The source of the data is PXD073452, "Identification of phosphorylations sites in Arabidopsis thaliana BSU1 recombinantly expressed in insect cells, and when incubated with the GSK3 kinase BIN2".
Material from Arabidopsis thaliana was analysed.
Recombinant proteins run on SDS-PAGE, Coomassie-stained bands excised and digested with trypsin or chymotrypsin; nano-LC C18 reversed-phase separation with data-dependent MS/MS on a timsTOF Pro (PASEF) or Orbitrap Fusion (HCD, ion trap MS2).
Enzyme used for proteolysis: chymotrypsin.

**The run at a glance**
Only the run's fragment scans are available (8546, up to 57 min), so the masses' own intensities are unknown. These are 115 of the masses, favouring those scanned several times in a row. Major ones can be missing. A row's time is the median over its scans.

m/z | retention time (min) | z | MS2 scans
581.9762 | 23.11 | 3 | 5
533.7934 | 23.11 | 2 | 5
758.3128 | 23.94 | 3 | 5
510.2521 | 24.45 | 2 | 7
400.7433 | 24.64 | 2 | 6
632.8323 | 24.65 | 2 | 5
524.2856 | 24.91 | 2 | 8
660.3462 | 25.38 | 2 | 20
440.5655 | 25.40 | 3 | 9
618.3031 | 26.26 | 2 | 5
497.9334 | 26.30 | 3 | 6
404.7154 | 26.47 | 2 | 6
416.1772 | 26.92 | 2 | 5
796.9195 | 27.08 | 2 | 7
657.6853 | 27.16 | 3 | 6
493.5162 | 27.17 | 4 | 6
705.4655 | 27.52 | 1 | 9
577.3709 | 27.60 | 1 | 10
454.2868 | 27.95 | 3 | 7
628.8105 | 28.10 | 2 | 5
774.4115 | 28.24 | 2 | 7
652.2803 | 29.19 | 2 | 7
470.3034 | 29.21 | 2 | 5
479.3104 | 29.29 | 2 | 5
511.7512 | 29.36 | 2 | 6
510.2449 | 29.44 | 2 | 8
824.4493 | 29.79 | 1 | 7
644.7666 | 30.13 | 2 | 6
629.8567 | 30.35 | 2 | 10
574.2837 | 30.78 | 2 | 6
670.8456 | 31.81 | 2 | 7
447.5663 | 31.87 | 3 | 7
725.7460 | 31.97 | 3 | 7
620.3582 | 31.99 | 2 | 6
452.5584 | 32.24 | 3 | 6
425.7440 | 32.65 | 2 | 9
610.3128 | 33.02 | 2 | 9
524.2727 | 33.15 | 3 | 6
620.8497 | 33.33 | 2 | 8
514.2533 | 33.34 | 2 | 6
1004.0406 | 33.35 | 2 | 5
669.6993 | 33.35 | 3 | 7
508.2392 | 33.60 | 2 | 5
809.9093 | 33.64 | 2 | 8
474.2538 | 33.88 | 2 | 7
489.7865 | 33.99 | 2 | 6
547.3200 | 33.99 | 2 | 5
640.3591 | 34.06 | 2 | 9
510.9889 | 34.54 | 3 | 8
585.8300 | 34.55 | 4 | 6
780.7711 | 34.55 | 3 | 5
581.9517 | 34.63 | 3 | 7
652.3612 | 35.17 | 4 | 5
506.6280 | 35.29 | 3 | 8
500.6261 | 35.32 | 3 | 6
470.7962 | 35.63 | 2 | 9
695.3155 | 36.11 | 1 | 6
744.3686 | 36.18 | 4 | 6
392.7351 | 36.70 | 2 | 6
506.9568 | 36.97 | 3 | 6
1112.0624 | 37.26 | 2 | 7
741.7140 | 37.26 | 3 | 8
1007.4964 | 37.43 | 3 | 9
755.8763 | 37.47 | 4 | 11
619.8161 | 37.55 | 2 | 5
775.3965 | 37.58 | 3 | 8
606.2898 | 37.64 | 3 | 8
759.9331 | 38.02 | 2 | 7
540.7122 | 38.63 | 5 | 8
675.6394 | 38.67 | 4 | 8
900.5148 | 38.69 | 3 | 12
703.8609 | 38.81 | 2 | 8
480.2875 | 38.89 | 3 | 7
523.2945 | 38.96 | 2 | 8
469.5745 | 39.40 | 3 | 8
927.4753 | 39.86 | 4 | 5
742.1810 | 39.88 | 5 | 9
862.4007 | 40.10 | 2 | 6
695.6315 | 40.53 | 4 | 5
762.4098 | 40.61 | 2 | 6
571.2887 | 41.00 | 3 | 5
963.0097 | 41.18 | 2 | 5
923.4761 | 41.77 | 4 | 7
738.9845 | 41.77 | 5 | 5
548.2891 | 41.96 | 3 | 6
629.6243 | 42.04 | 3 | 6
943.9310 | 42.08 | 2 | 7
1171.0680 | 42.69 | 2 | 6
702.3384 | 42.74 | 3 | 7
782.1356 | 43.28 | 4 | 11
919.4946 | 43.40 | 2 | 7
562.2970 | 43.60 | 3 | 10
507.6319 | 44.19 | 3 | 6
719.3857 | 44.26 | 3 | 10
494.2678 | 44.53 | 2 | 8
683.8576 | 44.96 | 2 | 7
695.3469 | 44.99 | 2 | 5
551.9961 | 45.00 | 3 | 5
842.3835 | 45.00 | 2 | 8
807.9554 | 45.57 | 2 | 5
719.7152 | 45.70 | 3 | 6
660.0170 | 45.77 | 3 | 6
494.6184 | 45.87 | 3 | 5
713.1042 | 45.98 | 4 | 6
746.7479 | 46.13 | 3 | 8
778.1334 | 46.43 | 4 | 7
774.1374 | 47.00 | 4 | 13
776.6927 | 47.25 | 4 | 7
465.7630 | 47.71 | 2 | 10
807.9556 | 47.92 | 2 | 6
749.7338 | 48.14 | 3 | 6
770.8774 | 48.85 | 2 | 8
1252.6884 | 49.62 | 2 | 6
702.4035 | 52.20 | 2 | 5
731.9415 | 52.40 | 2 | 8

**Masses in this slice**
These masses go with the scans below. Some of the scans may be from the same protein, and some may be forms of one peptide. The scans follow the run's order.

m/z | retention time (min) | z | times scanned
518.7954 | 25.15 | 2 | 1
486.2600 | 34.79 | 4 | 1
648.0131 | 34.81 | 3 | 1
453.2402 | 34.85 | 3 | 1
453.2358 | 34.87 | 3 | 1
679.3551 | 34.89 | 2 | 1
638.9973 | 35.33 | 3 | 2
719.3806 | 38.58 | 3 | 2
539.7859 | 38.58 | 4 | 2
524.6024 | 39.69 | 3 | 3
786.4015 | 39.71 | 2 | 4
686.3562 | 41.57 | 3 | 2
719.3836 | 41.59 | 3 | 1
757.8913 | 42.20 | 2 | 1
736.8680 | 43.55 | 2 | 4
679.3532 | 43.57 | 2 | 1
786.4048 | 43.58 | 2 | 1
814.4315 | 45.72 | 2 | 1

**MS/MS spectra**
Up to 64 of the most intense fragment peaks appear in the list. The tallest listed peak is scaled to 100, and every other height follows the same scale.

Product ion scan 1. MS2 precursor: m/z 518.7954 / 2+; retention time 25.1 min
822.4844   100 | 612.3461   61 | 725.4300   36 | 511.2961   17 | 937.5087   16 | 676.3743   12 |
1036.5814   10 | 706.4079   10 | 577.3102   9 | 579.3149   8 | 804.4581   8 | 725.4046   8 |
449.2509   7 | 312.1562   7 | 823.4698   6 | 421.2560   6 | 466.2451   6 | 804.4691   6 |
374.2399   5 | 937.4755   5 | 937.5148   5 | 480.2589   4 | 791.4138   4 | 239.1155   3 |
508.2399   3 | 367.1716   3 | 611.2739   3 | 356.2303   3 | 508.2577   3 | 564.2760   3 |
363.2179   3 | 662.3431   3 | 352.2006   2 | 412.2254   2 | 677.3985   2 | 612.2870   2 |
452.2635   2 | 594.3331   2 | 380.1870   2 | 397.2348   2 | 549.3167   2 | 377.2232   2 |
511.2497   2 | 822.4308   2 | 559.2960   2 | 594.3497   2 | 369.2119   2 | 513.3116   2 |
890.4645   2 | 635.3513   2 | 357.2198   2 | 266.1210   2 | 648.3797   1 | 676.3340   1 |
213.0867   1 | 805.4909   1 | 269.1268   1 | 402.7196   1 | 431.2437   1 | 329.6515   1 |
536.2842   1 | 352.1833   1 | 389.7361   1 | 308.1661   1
Fragment assignments:
374.2399  y(3)+
511.2961  y(4)+
612.3461  y(5)+
725.4300  y(6)+
363.2179  y(6)++
822.4844  y(7)+
937.5087  y(8)+
312.1562  b(3)+
791.4138  b(7)+
890.4645  b(8)+
356.2303  y(3)-H2O+
594.3331  y(5)-H2O+
804.4691  y(7)-H2O+
1036.5814  p+
213.0867  int DP
239.1155  int TH
352.2006  int LTH
367.1716  int THQ
449.2509  int PLTH
480.2589  int LTHQ
577.3102  int PLTHQ
676.3743  int PLTHQV
Putative peptide: VDPLTHQVK (prob. 99%)
From: Shaggy-related protein kinase eta (ASK7, Q39011) (or a close relative)

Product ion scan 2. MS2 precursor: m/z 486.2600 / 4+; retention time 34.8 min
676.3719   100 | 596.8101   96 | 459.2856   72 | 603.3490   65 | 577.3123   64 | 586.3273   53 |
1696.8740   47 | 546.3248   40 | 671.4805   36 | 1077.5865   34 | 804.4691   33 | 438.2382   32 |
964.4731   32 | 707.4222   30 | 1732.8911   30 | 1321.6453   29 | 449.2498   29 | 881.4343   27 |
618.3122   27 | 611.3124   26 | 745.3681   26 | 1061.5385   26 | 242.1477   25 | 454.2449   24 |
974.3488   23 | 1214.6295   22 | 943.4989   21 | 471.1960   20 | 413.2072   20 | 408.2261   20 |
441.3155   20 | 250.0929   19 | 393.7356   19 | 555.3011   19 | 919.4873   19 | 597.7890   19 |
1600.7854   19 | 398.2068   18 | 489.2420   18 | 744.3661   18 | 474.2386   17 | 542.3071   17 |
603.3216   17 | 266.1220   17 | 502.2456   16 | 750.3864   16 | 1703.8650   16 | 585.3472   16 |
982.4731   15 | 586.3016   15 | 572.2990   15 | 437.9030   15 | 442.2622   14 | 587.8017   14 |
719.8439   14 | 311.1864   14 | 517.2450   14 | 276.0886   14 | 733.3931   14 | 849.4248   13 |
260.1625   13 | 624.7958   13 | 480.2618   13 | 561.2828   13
Fragment assignments:
260.1625  y(2)+
459.2856  y(4)+
546.3248  y(5)+
603.3490  y(6)+
449.2498  b(4)+
577.3123  b(5)+
676.3719  b(6)+
804.4691  b(7)+
1077.5865  b(9)+
596.8101  b(10)++
398.2068  b(10)+++
242.1477  y(2)-H2O+
442.2622  y(4)-NH3+
586.3273  y(6)-NH3+
733.3931  y(7)-NH3+
393.7356  b(7)-H2O++
587.8017  b(10)-H2O++
266.1220  int HQ
517.2450  int KIC(cam)D
Putative peptide: PLTHQVKIC(cam)DFGSAKQL (prob. 99%)
From: Shaggy-related protein kinase eta (ASK7, Q39011)

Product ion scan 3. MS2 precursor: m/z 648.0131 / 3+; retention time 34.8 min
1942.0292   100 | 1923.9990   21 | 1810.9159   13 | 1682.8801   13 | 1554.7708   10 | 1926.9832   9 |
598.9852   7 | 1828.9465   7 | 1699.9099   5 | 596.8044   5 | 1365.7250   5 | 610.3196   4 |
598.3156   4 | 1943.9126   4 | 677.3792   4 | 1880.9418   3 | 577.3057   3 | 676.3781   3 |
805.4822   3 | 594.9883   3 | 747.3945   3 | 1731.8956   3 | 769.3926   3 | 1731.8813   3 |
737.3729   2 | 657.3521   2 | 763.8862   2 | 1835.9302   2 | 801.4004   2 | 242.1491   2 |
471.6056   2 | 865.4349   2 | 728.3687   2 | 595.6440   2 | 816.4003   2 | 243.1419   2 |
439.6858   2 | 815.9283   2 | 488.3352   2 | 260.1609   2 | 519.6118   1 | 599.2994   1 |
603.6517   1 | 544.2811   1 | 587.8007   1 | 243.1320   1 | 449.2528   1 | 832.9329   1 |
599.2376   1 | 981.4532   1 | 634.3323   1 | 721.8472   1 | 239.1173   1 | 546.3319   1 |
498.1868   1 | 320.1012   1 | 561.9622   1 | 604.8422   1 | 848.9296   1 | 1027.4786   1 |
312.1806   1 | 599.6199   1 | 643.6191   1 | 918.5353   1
Same neutral mass as scan 2, at another charge and at about the same time. The peaks in common include that scan's b(4)+, b(5)+, b(6)+, b(10)++, y(2)+ and y(5)+.
Fragment assignments:
260.1609  y(2)+
546.3319  y(5)+
865.4349  y(8)+
1365.7250  y(12)+
747.3945  y(13)++
815.9283  y(14)++
544.2811  y(14)+++
1731.8813  y(15)+
449.2528  b(4)+
577.3057  b(5)+
676.3781  b(6)+
596.8044  b(10)++
1554.7708  b(14)+
1682.8801  b(15)+
1810.9159  b(16)+
242.1491  y(2)-H2O+
243.1320  y(2)-NH3+
587.8007  b(10)-H2O++
832.9329  b(15)-H2O++
1942.0292  p+
Putative peptide: PLTHQVKIC(cam)DFGSAKQL (prob. 99%)
From: Shaggy-related protein kinase eta (ASK7, Q39011)

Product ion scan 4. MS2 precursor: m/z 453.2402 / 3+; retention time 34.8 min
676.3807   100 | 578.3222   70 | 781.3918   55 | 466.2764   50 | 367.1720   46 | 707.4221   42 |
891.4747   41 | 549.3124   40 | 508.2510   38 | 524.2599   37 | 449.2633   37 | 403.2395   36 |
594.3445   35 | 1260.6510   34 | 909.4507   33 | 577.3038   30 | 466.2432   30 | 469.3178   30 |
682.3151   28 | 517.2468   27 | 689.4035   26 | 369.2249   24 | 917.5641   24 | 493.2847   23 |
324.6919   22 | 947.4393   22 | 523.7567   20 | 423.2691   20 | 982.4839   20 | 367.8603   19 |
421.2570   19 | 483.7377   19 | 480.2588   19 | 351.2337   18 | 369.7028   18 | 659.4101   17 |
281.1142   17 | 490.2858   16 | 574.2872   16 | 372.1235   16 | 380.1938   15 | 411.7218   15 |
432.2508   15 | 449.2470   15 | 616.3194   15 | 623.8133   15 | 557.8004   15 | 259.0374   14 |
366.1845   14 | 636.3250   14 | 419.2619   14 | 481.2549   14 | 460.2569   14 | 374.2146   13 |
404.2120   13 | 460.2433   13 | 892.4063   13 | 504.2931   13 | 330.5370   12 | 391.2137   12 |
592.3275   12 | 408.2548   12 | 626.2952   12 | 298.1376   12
Fragment assignments:
281.1142  y(2)+
682.3151  y(5)+
781.3918  y(6)+
909.4507  y(7)+
523.7567  y(8)++
574.2872  y(9)++
1260.6510  y(10)+
449.2470  b(4)+
577.3038  b(5)+
676.3807  b(6)+
917.5641  b(8)+
892.4063  y(7)-NH3+
421.2570  a(4)+
549.3124  a(5)+
367.1720  int THQ
466.2432  int THQV
480.2588  int LTHQ
493.2847  int HQVK
517.2468  int KIC(cam)D
Putative peptide: PLTHQVKIC(cam)DF (prob. 50%); alternatively PLTHQVKLC(cam)DF (prob. 50%)
From: Shaggy-related protein kinase eta (ASK7, Q39011) (or a close relative)

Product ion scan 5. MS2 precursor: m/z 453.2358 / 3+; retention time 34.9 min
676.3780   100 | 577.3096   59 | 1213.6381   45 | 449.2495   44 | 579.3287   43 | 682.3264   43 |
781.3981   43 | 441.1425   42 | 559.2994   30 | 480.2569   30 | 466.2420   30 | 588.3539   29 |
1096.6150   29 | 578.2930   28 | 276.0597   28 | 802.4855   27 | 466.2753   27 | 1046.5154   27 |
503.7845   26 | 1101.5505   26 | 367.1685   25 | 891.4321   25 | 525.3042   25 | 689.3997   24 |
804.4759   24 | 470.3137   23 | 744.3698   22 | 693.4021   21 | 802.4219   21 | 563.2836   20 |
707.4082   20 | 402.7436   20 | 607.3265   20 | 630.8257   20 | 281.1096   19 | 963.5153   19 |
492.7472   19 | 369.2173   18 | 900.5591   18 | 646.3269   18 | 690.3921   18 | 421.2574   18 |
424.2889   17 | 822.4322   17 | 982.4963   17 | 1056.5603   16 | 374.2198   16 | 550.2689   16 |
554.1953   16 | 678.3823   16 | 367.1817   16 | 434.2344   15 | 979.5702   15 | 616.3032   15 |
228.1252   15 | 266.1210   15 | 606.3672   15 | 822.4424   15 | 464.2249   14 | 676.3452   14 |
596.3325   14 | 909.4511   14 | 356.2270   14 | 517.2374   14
Fragment assignments:
281.1096  y(2)+
441.1425  y(3)+
682.3264  y(5)+
781.3981  y(6)+
909.4511  y(7)+
1046.5154  y(8)+
630.8257  y(10)++
449.2495  b(4)+
577.3096  b(5)+
676.3780  b(6)+
804.4759  b(7)+
402.7436  b(7)++
891.4321  y(7)-H2O+
559.2994  b(5)-H2O+
421.2574  a(4)+
356.2270  int QVK
466.2420  int THQV
480.2569  int LTHQ
Putative peptide: PLTHQVKIC(cam)DF (prob. 50%); alternatively PLTHQVKLC(cam)DF (prob. 50%)
From: Shaggy-related protein kinase eta (ASK7, Q39011) (or a close relative)

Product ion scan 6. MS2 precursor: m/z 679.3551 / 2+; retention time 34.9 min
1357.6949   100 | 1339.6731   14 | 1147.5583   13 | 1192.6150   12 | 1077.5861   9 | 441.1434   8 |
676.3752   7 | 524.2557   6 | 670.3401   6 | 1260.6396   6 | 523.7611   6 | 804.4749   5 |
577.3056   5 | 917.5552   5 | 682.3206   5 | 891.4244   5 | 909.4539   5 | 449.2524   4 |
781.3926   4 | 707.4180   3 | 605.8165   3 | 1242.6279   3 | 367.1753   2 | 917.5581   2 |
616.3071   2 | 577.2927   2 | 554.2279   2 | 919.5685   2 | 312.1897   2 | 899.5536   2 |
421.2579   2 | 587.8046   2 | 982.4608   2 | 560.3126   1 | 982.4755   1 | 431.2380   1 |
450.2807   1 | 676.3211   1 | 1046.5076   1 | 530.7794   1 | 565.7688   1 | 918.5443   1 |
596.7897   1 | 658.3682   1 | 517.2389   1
Fragment assignments:
441.1434  y(3)+
554.2279  y(4)+
682.3206  y(5)+
781.3926  y(6)+
909.4539  y(7)+
1046.5076  y(8)+
523.7611  y(8)++
1147.5583  y(9)+
1260.6396  y(10)+
312.1897  b(3)+
449.2524  b(4)+
577.3056  b(5)+
676.3752  b(6)+
804.4749  b(7)+
917.5581  b(8)+
1077.5861  b(9)+
1192.6150  b(10)+
565.7688  y(9)-NH3++
1242.6279  y(10)-H2O+
431.2380  b(4)-H2O+
658.3682  b(6)-H2O+
899.5536  b(8)-H2O+
450.2807  b(8)-H2O++
530.7794  b(9)-NH3++
587.8046  b(10)-H2O++
421.2579  a(4)+
670.3401  p-H2O++
1357.6949  p+
367.1753  int THQ
Putative peptide: PLTHQVKIC(cam)DF (prob. 50%); alternatively PLTHQVKLC(cam)DF (prob. 50%)
From: Shaggy-related protein kinase eta (ASK7, Q39011) (or a close relative)

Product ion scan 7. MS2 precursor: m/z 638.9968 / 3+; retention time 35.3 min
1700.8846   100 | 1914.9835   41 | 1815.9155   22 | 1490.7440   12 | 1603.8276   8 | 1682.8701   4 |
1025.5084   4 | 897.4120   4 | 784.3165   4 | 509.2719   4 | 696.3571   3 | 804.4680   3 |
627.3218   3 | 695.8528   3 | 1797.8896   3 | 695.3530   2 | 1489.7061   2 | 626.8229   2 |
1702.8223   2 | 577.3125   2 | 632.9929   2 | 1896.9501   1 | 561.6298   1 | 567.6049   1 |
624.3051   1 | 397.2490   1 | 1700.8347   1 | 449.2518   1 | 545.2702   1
Fragment assignments:
509.2719  y(5)+
624.3051  y(6)+
897.4120  y(8)+
1025.5084  y(9)+
626.8229  y(11)++
695.3530  y(12)++
1490.7440  y(13)+
1603.8276  y(14)+
1700.8846  y(15)+
1815.9155  y(16)+
1682.8701  y(15)-H2O+
1797.8896  y(16)-H2O+
632.9929  p-H2O+++
1914.9835  p+
449.2518  int PLTH
577.3125  int PLTHQ
627.3218  y(11)++ isotope
695.8528  y(12)++ isotope
696.3571  y(12)++ 2nd isotope
Putative peptide: VDPLTHQVKIC(cam)DFGSAK (prob. 50%); alternatively VDPLTHQVKLC(cam)DFGSAK (prob. 50%)
From: Shaggy-related protein kinase eta (ASK7, Q39011) (or a close relative)

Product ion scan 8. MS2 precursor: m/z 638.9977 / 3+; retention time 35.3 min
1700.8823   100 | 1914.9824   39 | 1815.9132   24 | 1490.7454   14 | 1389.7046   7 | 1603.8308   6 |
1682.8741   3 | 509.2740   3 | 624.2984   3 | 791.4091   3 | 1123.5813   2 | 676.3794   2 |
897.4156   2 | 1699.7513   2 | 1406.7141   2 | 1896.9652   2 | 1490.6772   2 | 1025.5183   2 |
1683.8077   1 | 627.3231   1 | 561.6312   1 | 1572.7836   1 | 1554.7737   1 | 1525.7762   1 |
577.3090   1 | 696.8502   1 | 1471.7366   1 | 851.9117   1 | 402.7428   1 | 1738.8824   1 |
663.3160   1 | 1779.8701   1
Fragment assignments:
509.2740  y(5)+
624.2984  y(6)+
897.4156  y(8)+
1025.5183  y(9)+
1389.7046  y(12)+
1490.7454  y(13)+
1603.8308  y(14)+
1700.8823  y(15)+
1815.9132  y(16)+
791.4091  b(7)+
1406.7141  b(12)+
1682.8741  y(15)-H2O+
1914.9824  p+
577.3090  int PLTHQ
676.3794  int PLTHQV
Putative peptide: VDPLTHQVKIC(cam)DFGSAK (prob. 50%); alternatively VDPLTHQVKLC(cam)DFGSAK (prob. 50%)
From: Shaggy-related protein kinase eta (ASK7, Q39011) (or a close relative)

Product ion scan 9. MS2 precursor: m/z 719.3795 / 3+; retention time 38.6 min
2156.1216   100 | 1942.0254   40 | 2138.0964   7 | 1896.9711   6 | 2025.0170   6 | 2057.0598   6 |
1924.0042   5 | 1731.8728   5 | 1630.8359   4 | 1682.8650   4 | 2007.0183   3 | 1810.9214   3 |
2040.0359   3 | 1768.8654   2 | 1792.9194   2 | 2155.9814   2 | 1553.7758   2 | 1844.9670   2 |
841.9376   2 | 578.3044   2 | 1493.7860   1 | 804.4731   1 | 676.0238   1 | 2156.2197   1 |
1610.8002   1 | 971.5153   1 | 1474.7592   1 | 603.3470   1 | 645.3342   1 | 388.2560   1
Against scan 3, the neutral mass is about 214.10 Da heavier. Recurring here: scan 3's y(15)+. Shifted by that mass: that scan's b(14)+ to 1768.8654 (b(16)+ here), b(15)+ to 1896.9711 (b(17)+ here), b(16)+ to 2025.0170 (b(18)+ here).
Fragment assignments:
388.2560  y(3)+
603.3470  y(6)+
1493.7860  y(13)+
1630.8359  y(14)+
1731.8728  y(15)+
1844.9670  y(16)+
1942.0254  y(17)+
971.5153  y(17)++
2057.0598  y(18)+
1553.7758  b(13)+
1610.8002  b(14)+
1768.8654  b(16)+
1896.9711  b(17)+
2025.0170  b(18)+
1924.0042  y(17)-H2O+
2040.0359  y(18)-NH3+
645.3342  b(6)-H2O+
2007.0183  b(18)-H2O+
2156.1216  p+
Putative peptide: VDPLTHQVKIC(cam)DFGSAKQL (prob. 99%)
From: Shaggy-related protein kinase eta (ASK7, Q39011)

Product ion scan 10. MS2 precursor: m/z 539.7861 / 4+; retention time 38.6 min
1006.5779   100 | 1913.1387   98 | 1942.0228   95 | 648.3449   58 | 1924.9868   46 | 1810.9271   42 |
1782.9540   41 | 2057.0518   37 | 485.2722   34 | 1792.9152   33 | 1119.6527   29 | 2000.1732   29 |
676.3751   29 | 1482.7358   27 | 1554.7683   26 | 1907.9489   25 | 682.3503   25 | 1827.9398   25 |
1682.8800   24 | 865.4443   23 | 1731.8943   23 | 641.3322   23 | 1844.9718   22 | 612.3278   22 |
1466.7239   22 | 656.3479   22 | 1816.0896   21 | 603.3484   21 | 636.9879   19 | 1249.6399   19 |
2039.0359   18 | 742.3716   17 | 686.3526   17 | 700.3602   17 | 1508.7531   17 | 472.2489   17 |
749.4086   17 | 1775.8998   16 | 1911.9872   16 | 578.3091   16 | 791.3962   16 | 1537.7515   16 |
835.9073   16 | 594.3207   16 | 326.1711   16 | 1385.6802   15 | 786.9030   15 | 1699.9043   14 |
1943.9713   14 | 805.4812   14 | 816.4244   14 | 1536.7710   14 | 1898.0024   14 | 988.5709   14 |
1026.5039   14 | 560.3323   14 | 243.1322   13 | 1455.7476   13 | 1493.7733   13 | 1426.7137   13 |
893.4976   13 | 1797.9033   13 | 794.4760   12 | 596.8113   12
Same neutral mass as scan 9, at another charge and at about the same time. Shared peaks include that scan's y(6)+, y(13)+, y(15)+, y(16)+, y(17)+ and y(18)+.
Fragment assignments:
603.3484  y(6)+
865.4443  y(8)+
1493.7733  y(13)+
1731.8943  y(15)+
1844.9718  y(16)+
1942.0228  y(17)+
2057.0518  y(18)+
686.3526  y(18)+++
791.3962  b(7)+
243.1322  y(2)-NH3+
1249.6399  y(11)-NH3+
1827.9398  y(16)-NH3+
1924.9868  y(17)-NH3+
2039.0359  y(18)-H2O+
1536.7710  b(13)-NH3+
326.1711  int DPL
676.3751  int PLTHQV
Putative peptide: VDPLTHQVKIC(cam)DFGSAKQL (prob. 90%)
From: Shaggy-related protein kinase eta (ASK7, Q39011)
Apparently also in the isolation window: KQEVAGSSPELVNKLIPDHIKRQL (5+), giving b(4)+ 485.2722, b(7)+ 700.3602, y(8)+ 1006.5779, y(15)+ 1816.0896, y(16)+ 1913.1387, y(17)+ 2000.1732

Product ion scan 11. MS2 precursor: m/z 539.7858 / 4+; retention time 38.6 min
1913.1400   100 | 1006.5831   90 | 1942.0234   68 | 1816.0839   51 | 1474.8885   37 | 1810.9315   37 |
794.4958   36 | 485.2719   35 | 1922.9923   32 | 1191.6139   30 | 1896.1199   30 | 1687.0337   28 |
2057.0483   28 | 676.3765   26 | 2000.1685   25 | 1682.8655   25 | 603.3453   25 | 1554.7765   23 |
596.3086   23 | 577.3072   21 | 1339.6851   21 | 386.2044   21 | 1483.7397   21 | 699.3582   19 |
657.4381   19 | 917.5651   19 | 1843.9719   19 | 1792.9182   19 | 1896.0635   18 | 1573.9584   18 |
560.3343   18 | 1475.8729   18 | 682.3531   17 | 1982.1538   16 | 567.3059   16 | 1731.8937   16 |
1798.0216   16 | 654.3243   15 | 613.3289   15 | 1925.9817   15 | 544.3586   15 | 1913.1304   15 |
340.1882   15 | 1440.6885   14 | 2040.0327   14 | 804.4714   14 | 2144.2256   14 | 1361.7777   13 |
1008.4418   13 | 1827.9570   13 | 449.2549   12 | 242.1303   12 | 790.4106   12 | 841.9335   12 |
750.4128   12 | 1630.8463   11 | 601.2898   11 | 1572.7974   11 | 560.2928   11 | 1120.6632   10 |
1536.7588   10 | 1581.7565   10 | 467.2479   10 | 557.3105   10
Same precursor as scan 10 and at about the same time. Shared peaks include scan 10's y(6)+, y(15)+, y(17)+ and y(18)+.
Fragment assignments:
603.3453  y(6)+
750.4128  y(7)+
1630.8463  y(14)+
1731.8937  y(15)+
1942.0234  y(17)+
2057.0483  y(18)+
1008.4418  y(9)-NH3+
1827.9570  y(16)-NH3+
2040.0327  y(18)-NH3+
1536.7588  b(13)-NH3+
Putative peptide: VDPLTHQVKIC(cam)DFGSAKQL (prob. 90%)
From: Shaggy-related protein kinase eta (ASK7, Q39011)
Apparently also in the isolation window: KQEVAGSSPELVNKLIPDHIKRQL (5+), giving b(3)+ 386.2044, b(4)+ 485.2719, y(4)+ 544.3586, b(6)+ 613.3289, y(5)+ 657.4381, y(6)+ 794.4958, y(8)+ 1006.5831, b(13)+ 1339.6851, y(12)+ 1474.8885, y(13)+ 1573.9584, y(14)+ 1687.0337, y(15)+ 1816.0839, y(16)+ 1913.1304, y(17)+ 2000.1685, y(19)+ 2144.2256

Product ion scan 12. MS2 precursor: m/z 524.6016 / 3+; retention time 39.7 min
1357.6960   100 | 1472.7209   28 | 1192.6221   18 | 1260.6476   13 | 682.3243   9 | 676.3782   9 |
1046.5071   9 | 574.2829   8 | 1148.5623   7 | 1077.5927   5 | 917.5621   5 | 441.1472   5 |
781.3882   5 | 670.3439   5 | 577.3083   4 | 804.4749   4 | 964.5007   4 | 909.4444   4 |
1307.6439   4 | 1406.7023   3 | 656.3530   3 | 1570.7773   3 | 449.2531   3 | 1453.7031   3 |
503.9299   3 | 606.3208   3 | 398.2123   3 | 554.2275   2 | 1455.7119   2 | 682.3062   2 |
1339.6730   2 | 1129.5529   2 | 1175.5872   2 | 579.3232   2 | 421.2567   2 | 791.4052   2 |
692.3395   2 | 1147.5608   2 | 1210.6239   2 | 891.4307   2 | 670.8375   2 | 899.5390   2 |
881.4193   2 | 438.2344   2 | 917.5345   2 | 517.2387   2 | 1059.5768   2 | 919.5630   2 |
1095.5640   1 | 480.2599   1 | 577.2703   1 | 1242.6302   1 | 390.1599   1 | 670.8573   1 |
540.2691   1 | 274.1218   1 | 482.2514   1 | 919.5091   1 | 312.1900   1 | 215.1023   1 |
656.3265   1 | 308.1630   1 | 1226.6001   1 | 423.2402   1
Fragment assignments:
441.1472  y(3)+
554.2275  y(4)+
682.3243  y(5)+
781.3882  y(6)+
909.4444  y(7)+
1046.5071  y(8)+
1147.5608  y(9)+
574.2829  y(9)++
1260.6476  y(10)+
1357.6960  y(11)+
1472.7209  y(12)+
215.1023  b(2)+
791.4052  b(7)+
1406.7023  b(12)+
891.4307  y(7)-H2O+
1129.5529  y(9)-H2O+
1242.6302  y(10)-H2O+
1339.6730  y(11)-H2O+
670.3439  y(11)-H2O++
670.8375  y(11)-NH3++
1455.7119  y(12)-NH3+
274.1218  int IC(cam)
312.1900  int PLT
449.2531  int PLTH
480.2599  int LTHQ
577.3083  int PLTHQ
676.3782  int PLTHQV
Putative peptide: VDPLTHQVKIC(cam)DF (prob. 50%); alternatively VDPLTHQVKLC(cam)DF (prob. 50%)
From: Shaggy-related protein kinase eta (ASK7, Q39011) (or a close relative)

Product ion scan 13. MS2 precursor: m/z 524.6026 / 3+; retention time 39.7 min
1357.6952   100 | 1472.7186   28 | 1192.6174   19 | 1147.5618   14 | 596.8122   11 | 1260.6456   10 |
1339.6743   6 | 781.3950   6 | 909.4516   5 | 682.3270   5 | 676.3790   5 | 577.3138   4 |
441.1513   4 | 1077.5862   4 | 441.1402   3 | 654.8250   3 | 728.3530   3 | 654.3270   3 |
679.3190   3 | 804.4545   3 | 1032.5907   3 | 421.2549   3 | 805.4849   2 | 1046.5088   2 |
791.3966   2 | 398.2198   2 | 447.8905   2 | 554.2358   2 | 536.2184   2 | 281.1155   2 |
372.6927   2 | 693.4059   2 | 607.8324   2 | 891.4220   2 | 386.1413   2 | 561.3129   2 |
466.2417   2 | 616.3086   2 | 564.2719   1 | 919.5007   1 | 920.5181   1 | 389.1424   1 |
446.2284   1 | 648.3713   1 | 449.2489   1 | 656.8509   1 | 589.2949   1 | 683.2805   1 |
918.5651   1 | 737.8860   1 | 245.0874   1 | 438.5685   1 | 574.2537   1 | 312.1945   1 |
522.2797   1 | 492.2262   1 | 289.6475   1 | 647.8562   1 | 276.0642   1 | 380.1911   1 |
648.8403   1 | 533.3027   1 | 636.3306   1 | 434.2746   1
Fragment assignments:
281.1155  y(2)+
441.1402  y(3)+
554.2358  y(4)+
682.3270  y(5)+
781.3950  y(6)+
909.4516  y(7)+
1046.5088  y(8)+
1147.5618  y(9)+
1260.6456  y(10)+
1357.6952  y(11)+
1472.7186  y(12)+
791.3966  b(7)+
536.2184  y(4)-H2O+
446.2284  y(7)-H2O++
1339.6743  y(11)-H2O+
728.3530  y(12)-NH3++
276.0642  int C(cam)D
312.1945  int PLT
449.2489  int PLTH
466.2417  int THQV
577.3138  int PLTHQ
676.3790  int PLTHQV
Putative peptide: VDPLTHQVKIC(cam)DF (prob. 50%); alternatively VDPLTHQVKLC(cam)DF (prob. 50%)
From: Shaggy-related protein kinase eta (ASK7, Q39011) (or a close relative)

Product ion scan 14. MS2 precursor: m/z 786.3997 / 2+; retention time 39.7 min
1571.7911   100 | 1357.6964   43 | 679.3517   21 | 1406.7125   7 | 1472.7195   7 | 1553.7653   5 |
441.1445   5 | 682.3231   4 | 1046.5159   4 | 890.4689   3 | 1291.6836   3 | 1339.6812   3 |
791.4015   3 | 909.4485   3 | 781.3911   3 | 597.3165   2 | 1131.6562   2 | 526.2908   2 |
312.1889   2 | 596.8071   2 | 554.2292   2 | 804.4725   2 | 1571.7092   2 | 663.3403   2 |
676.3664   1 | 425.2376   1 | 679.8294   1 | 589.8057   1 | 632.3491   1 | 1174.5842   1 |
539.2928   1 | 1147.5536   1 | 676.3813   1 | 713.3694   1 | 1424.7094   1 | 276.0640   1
Fragment assignments:
441.1445  y(3)+
554.2292  y(4)+
682.3231  y(5)+
781.3911  y(6)+
909.4485  y(7)+
1046.5159  y(8)+
1147.5536  y(9)+
1357.6964  y(11)+
679.3517  y(11)++
1472.7195  y(12)+
425.2376  b(4)+
526.2908  b(5)+
663.3403  b(6)+
791.4015  b(7)+
890.4689  b(8)+
1131.6562  b(10)+
1291.6836  b(11)+
1406.7125  b(12)+
1339.6812  y(11)-H2O+
1571.7911  p+
276.0640  int C(cam)D
676.3813  int PLTHQV
Putative peptide: VDPLTHQVKIC(cam)DF (prob. 50%); alternatively VDPLTHQVKLC(cam)DF (prob. 50%)
From: Shaggy-related protein kinase eta (ASK7, Q39011) (or a close relative)

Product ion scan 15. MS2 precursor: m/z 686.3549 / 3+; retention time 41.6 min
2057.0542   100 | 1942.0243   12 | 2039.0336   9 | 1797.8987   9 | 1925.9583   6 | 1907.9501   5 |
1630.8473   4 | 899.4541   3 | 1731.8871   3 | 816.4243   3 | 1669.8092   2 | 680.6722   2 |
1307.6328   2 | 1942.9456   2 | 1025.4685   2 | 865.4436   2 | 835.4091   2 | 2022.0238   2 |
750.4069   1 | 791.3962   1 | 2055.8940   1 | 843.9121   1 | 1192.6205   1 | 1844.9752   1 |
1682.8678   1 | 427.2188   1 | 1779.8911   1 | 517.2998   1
Compared with scan 11, the neutral mass is about 99.07 Da lighter. The peaks in common include scan 11's y(7)+, y(14)+, y(15)+ and y(17)+.
Fragment assignments:
750.4069  y(7)+
865.4436  y(8)+
1025.4685  y(9)+
1630.8473  y(14)+
1731.8871  y(15)+
1844.9752  y(16)+
1942.0243  y(17)+
427.2188  b(4)+
791.3962  b(7)+
1192.6205  b(10)+
1307.6328  b(11)+
1669.8092  b(15)+
835.4091  b(15)++
1797.8987  b(16)+
899.4541  b(16)++
1925.9583  b(17)+
1779.8911  b(16)-H2O+
1907.9501  b(17)-H2O+
680.6722  p-NH3+++
2057.0542  p+
Putative peptide: DPLTHQVKIC(cam)DFGSAKQL (prob. 99%)
From: Shaggy-related protein kinase eta (ASK7, Q39011)

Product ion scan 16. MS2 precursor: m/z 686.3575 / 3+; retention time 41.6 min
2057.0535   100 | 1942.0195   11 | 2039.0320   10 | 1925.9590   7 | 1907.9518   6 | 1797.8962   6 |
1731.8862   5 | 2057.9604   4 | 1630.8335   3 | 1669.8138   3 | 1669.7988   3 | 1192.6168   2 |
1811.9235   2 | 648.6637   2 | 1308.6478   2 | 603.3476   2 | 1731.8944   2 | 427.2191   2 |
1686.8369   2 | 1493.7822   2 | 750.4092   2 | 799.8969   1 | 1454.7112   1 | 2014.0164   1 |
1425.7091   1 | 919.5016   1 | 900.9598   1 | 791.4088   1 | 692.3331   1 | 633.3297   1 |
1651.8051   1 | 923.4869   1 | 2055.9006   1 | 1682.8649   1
Same precursor as scan 15 and at about the same time. Shared peaks include that scan's b(10)+, b(15)+, b(16)+, b(17)+, y(7)+, y(14)+, y(15)+ and y(17)+.
Fragment assignments:
603.3476  y(6)+
750.4092  y(7)+
1493.7822  y(13)+
1630.8335  y(14)+
1731.8862  y(15)+
1942.0195  y(17)+
427.2191  b(4)+
692.3331  b(6)+
791.4088  b(7)+
919.5016  b(8)+
1192.6168  b(10)+
1454.7112  b(12)+
1669.7988  b(15)+
1797.8962  b(16)+
1925.9590  b(17)+
1651.8051  b(15)-H2O+
1907.9518  b(17)-H2O+
2057.0535  p+
Putative peptide: DPLTHQVKIC(cam)DFGSAKQL (prob. 99%)
From: Shaggy-related protein kinase eta (ASK7, Q39011)

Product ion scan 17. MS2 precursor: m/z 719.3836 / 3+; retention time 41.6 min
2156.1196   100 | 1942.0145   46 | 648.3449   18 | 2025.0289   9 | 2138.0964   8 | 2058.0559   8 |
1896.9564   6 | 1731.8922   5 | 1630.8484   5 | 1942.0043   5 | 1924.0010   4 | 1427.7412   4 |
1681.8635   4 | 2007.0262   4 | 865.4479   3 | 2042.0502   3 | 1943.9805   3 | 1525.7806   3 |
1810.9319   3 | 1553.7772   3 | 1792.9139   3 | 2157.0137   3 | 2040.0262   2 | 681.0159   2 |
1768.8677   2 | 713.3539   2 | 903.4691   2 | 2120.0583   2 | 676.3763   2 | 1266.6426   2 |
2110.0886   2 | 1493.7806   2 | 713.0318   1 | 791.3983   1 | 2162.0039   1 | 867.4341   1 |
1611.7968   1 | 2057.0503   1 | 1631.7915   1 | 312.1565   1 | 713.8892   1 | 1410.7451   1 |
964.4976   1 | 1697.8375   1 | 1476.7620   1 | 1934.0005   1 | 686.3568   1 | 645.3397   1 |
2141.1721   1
The same precursor as scan 9, but 3 min later. Shared peaks include scan 9's b(16)+, b(17)+, b(18)+, y(13)+, y(14)+, y(15)+, y(17)+ and y(18)+.
Fragment assignments:
865.4479  y(8)+
1266.6426  y(11)+
1493.7806  y(13)+
1630.8484  y(14)+
1731.8922  y(15)+
1942.0145  y(17)+
2057.0503  y(18)+
686.3568  y(18)+++
312.1565  b(3)+
791.3983  b(7)+
1553.7772  b(13)+
1697.8375  b(15)+
1768.8677  b(16)+
1896.9564  b(17)+
2025.0289  b(18)+
1476.7620  y(13)-NH3+
1924.0010  y(17)-H2O+
2040.0262  y(18)-NH3+
645.3397  b(6)-H2O+
2007.0262  b(18)-H2O+
1525.7806  a(13)+
2156.1196  p+
676.3763  int PLTHQV
Putative peptide: VDPLTHQVKIC(cam)DFGSAKQL (prob. 99%)
From: Shaggy-related protein kinase eta (ASK7, Q39011)

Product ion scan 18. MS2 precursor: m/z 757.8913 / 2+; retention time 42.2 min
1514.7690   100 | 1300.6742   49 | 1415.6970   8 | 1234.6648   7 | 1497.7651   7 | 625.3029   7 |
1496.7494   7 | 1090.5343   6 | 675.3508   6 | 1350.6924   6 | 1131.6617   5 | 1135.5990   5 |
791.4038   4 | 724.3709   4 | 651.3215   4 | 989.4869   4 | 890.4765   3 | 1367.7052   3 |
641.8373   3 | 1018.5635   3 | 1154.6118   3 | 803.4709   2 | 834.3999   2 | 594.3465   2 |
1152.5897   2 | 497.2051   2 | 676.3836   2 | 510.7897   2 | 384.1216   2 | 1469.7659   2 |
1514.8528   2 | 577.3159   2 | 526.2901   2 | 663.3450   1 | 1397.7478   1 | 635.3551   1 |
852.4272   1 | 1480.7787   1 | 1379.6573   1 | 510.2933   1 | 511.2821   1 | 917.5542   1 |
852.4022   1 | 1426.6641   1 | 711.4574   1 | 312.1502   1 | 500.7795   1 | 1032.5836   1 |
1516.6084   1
Fragment assignments:
384.1216  y(3)+
497.2051  y(4)+
625.3029  y(5)+
724.3709  y(6)+
852.4272  y(7)+
989.4869  y(8)+
1090.5343  y(9)+
1300.6742  y(11)+
1415.6970  y(12)+
312.1502  b(3)+
526.2901  b(5)+
663.3450  b(6)+
791.4038  b(7)+
890.4765  b(8)+
1018.5635  b(9)+
1131.6617  b(10)+
1234.6648  b(11)+
675.3508  b(12)++
641.8373  y(11)-H2O++
500.7795  b(9)-H2O++
635.3551  a(6)+
1514.7690  p+
Putative peptide: VDPLTHQVKICDF (prob. 50%); alternatively VDPLTHQVKLCDF (prob. 50%)
From: Shaggy-related protein kinase eta (ASK7, Q39011) (or a close relative)

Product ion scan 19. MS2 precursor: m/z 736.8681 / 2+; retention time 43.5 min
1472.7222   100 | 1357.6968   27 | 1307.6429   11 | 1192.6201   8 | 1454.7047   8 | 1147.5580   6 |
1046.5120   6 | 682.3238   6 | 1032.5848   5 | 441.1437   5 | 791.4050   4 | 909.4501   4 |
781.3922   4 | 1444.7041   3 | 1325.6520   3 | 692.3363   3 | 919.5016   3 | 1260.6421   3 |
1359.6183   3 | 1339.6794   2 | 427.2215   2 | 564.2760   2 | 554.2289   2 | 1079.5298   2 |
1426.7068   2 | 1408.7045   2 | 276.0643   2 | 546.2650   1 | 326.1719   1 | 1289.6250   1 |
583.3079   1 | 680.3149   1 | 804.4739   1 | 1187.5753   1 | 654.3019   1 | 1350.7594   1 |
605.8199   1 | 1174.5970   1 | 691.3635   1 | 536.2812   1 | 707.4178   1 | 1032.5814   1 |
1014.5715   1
Fragment assignments:
441.1437  y(3)+
554.2289  y(4)+
682.3238  y(5)+
781.3922  y(6)+
909.4501  y(7)+
1046.5120  y(8)+
1147.5580  y(9)+
1260.6421  y(10)+
1357.6968  y(11)+
326.1719  b(3)+
427.2215  b(4)+
564.2760  b(5)+
692.3363  b(6)+
791.4050  b(7)+
919.5016  b(8)+
1032.5848  b(9)+
1192.6201  b(10)+
1307.6429  b(11)+
1339.6794  y(11)-H2O+
546.2650  b(5)-H2O+
1014.5715  b(9)-H2O+
1174.5970  b(10)-H2O+
1289.6250  b(11)-H2O+
536.2812  a(5)+
1472.7222  p+
276.0643  int C(cam)D
Putative peptide: DPLTHQVKIC(cam)DF (prob. 50%); alternatively DPLTHQVKLC(cam)DF (prob. 50%)
From: Shaggy-related protein kinase eta (ASK7, Q39011) (or a close relative)

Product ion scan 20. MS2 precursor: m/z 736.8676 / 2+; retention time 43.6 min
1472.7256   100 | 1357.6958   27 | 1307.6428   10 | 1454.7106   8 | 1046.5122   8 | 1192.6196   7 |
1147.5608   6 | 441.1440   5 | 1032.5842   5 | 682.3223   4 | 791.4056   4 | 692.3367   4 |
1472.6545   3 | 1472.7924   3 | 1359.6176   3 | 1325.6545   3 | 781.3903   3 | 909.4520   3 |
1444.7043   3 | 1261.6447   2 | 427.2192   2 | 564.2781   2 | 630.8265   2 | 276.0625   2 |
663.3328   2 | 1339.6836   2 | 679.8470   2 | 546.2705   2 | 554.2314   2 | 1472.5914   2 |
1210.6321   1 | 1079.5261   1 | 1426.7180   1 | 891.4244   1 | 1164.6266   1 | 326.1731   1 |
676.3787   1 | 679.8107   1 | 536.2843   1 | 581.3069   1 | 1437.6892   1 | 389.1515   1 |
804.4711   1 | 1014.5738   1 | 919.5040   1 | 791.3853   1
Fragment assignments:
441.1440  y(3)+
554.2314  y(4)+
682.3223  y(5)+
781.3903  y(6)+
909.4520  y(7)+
1046.5122  y(8)+
1147.5608  y(9)+
630.8265  y(10)++
1357.6958  y(11)+
326.1731  b(3)+
427.2192  b(4)+
564.2781  b(5)+
692.3367  b(6)+
791.4056  b(7)+
919.5040  b(8)+
1032.5842  b(9)+
1192.6196  b(10)+
1307.6428  b(11)+
1339.6836  y(11)-H2O+
546.2705  b(5)-H2O+
1014.5738  b(9)-H2O+
536.2843  a(5)+
1164.6266  a(10)+
1472.7256  p+
389.1515  int IC(cam)D
676.3787  int PLTHQV
Putative peptide: DPLTHQVKIC(cam)DF (prob. 50%); alternatively DPLTHQVKLC(cam)DF (prob. 50%)
From: Shaggy-related protein kinase eta (ASK7, Q39011) (or a close relative)

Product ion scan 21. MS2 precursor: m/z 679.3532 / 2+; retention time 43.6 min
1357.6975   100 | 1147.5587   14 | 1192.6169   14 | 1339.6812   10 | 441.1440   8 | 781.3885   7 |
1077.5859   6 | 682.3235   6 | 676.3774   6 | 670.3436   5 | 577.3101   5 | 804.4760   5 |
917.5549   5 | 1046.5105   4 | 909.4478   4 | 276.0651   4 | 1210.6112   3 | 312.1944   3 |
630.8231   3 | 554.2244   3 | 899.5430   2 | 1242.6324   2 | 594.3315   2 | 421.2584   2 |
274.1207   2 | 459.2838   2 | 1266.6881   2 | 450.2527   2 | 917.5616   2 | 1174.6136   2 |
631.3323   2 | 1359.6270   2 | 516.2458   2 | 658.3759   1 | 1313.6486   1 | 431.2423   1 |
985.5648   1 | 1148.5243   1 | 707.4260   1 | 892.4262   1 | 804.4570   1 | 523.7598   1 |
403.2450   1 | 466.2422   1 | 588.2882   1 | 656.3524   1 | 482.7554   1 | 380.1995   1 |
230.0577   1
Fragment assignments:
441.1440  y(3)+
554.2244  y(4)+
682.3235  y(5)+
781.3885  y(6)+
909.4478  y(7)+
1046.5105  y(8)+
523.7598  y(8)++
1147.5587  y(9)+
630.8231  y(10)++
312.1944  b(3)+
577.3101  b(5)+
676.3774  b(6)+
804.4760  b(7)+
917.5549  b(8)+
459.2838  b(8)++
1077.5859  b(9)+
1192.6169  b(10)+
892.4262  y(7)-NH3+
1242.6324  y(10)-H2O+
431.2423  b(4)-H2O+
658.3759  b(6)-H2O+
899.5430  b(8)-H2O+
1174.6136  b(10)-H2O+
670.3436  p-H2O++
1357.6975  p+
274.1207  int IC(cam)
276.0651  int C(cam)D
466.2422  int THQV
Putative peptide: PLTHQVKIC(cam)DF (prob. 50%); alternatively PLTHQVKLC(cam)DF (prob. 50%)
From: Shaggy-related protein kinase eta (ASK7, Q39011) (or a close relative)

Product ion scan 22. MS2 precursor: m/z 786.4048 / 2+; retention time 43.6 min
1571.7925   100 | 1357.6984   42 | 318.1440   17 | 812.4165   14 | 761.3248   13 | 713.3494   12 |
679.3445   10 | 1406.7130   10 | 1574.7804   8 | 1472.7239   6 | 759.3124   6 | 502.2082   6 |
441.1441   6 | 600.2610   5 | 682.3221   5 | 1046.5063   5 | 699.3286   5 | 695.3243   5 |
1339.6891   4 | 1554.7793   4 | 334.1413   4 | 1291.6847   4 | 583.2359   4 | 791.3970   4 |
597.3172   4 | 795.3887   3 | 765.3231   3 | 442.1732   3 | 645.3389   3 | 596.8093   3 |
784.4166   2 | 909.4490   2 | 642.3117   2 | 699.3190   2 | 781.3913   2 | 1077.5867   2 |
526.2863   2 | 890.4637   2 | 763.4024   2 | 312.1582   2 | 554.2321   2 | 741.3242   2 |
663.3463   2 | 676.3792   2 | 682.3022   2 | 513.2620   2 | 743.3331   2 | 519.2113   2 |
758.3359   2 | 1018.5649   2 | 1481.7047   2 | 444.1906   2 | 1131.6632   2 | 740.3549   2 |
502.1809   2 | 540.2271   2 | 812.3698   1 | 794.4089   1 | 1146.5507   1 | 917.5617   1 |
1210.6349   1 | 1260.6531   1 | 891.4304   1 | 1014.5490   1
Fragment assignments:
441.1441  y(3)+
554.2321  y(4)+
682.3221  y(5)+
781.3913  y(6)+
909.4490  y(7)+
1046.5063  y(8)+
1260.6531  y(10)+
1357.6984  y(11)+
679.3445  y(11)++
1472.7239  y(12)+
312.1582  b(3)+
526.2863  b(5)+
663.3463  b(6)+
791.3970  b(7)+
890.4637  b(8)+
1018.5649  b(9)+
1131.6632  b(10)+
1291.6847  b(11)+
1406.7130  b(12)+
891.4304  y(7)-H2O+
1339.6891  y(11)-H2O+
645.3389  b(6)-H2O+
1571.7925  p+
676.3792  int PLTHQV
Putative peptide: VDPLTHQVKIC(cam)DF (prob. 50%); alternatively VDPLTHQVKLC(cam)DF (prob. 50%)
From: Shaggy-related protein kinase eta (ASK7, Q39011) (or a close relative)

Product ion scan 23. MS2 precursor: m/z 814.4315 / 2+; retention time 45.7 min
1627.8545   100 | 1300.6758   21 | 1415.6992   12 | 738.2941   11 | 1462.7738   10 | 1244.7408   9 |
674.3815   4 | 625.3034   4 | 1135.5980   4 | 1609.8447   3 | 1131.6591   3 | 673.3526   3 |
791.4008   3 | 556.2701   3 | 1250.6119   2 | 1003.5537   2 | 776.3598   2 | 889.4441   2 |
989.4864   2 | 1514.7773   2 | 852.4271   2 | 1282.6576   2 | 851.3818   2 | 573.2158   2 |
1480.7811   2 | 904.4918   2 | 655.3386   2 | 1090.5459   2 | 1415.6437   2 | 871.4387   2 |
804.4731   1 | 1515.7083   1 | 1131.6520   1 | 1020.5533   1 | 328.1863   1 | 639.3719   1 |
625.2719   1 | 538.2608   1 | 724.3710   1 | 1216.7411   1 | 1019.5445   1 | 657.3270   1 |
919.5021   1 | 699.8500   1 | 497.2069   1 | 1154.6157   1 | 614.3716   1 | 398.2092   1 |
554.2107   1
Fragment assignments:
497.2069  y(4)+
625.3034  y(5)+
724.3710  y(6)+
852.4271  y(7)+
989.4864  y(8)+
1090.5459  y(9)+
1300.6758  y(11)+
1415.6992  y(12)+
1514.7773  y(13)+
328.1863  b(3)+
639.3719  b(6)+
904.4918  b(8)+
1003.5537  b(9)+
1131.6520  b(10)+
1244.7408  b(11)+
674.3815  b(12)++
1462.7738  b(13)+
1282.6576  y(11)-H2O+
699.8500  y(12)-NH3++
1216.7411  a(11)+
1627.8545  p+
Putative peptide: LVDPLTHQVKICDF (prob. 50%); alternatively LVDPLTHQVKLCDF (prob. 50%)
From: Shaggy-related protein kinase eta (ASK7, Q39011) (or a close relative)

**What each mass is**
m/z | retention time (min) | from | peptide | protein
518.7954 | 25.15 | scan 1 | VDPLTHQVK | ASK7 (or a close relative)
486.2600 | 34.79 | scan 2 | PLTHQVKIC(cam)DFGSAKQL | ASK7
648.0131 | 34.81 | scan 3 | PLTHQVKIC(cam)DFGSAKQL | ASK7
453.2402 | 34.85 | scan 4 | PLTHQVKIC(cam)DF (I or L uncertain) | ASK7 (or a close relative)
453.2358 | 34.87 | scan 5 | PLTHQVKIC(cam)DF (I or L uncertain) | ASK7 (or a close relative)
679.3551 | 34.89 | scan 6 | PLTHQVKIC(cam)DF (I or L uncertain) | ASK7 (or a close relative)
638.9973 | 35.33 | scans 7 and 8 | VDPLTHQVKIC(cam)DFGSAK (I or L uncertain) | ASK7 (or a close relative)
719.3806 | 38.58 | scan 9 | VDPLTHQVKIC(cam)DFGSAKQL | ASK7
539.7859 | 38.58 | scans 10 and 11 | VDPLTHQVKIC(cam)DFGSAKQL | ASK7
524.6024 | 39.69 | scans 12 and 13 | VDPLTHQVKIC(cam)DF (I or L uncertain) | ASK7 (or a close relative)
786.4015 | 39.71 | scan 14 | VDPLTHQVKIC(cam)DF (I or L uncertain) | ASK7 (or a close relative)
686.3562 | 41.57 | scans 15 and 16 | DPLTHQVKIC(cam)DFGSAKQL | ASK7
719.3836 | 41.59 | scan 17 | VDPLTHQVKIC(cam)DFGSAKQL | ASK7
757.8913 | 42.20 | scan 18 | VDPLTHQVKICDF (I or L uncertain) | ASK7 (or a close relative)
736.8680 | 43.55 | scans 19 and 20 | DPLTHQVKIC(cam)DF (I or L uncertain) | ASK7 (or a close relative)
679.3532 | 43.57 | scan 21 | PLTHQVKIC(cam)DF (I or L uncertain) | ASK7 (or a close relative)
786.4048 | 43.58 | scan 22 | VDPLTHQVKIC(cam)DF (I or L uncertain) | ASK7 (or a close relative)
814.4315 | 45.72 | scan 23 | LVDPLTHQVKICDF (I or L uncertain) | ASK7 (or a close relative)

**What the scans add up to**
- Scans 1, 2, 3, 4, 5, 6, 7, 8, 9, 10, 11, 12, 13, 14, 15, 16, 17, 18, 19, 20, 21, 22 and 23: 9 peptides of Shaggy-related protein kinase eta (ASK7, Q39011). These scans cover residues 172-191 of its 380 residues. 6 of the peptides could also come from a close relative.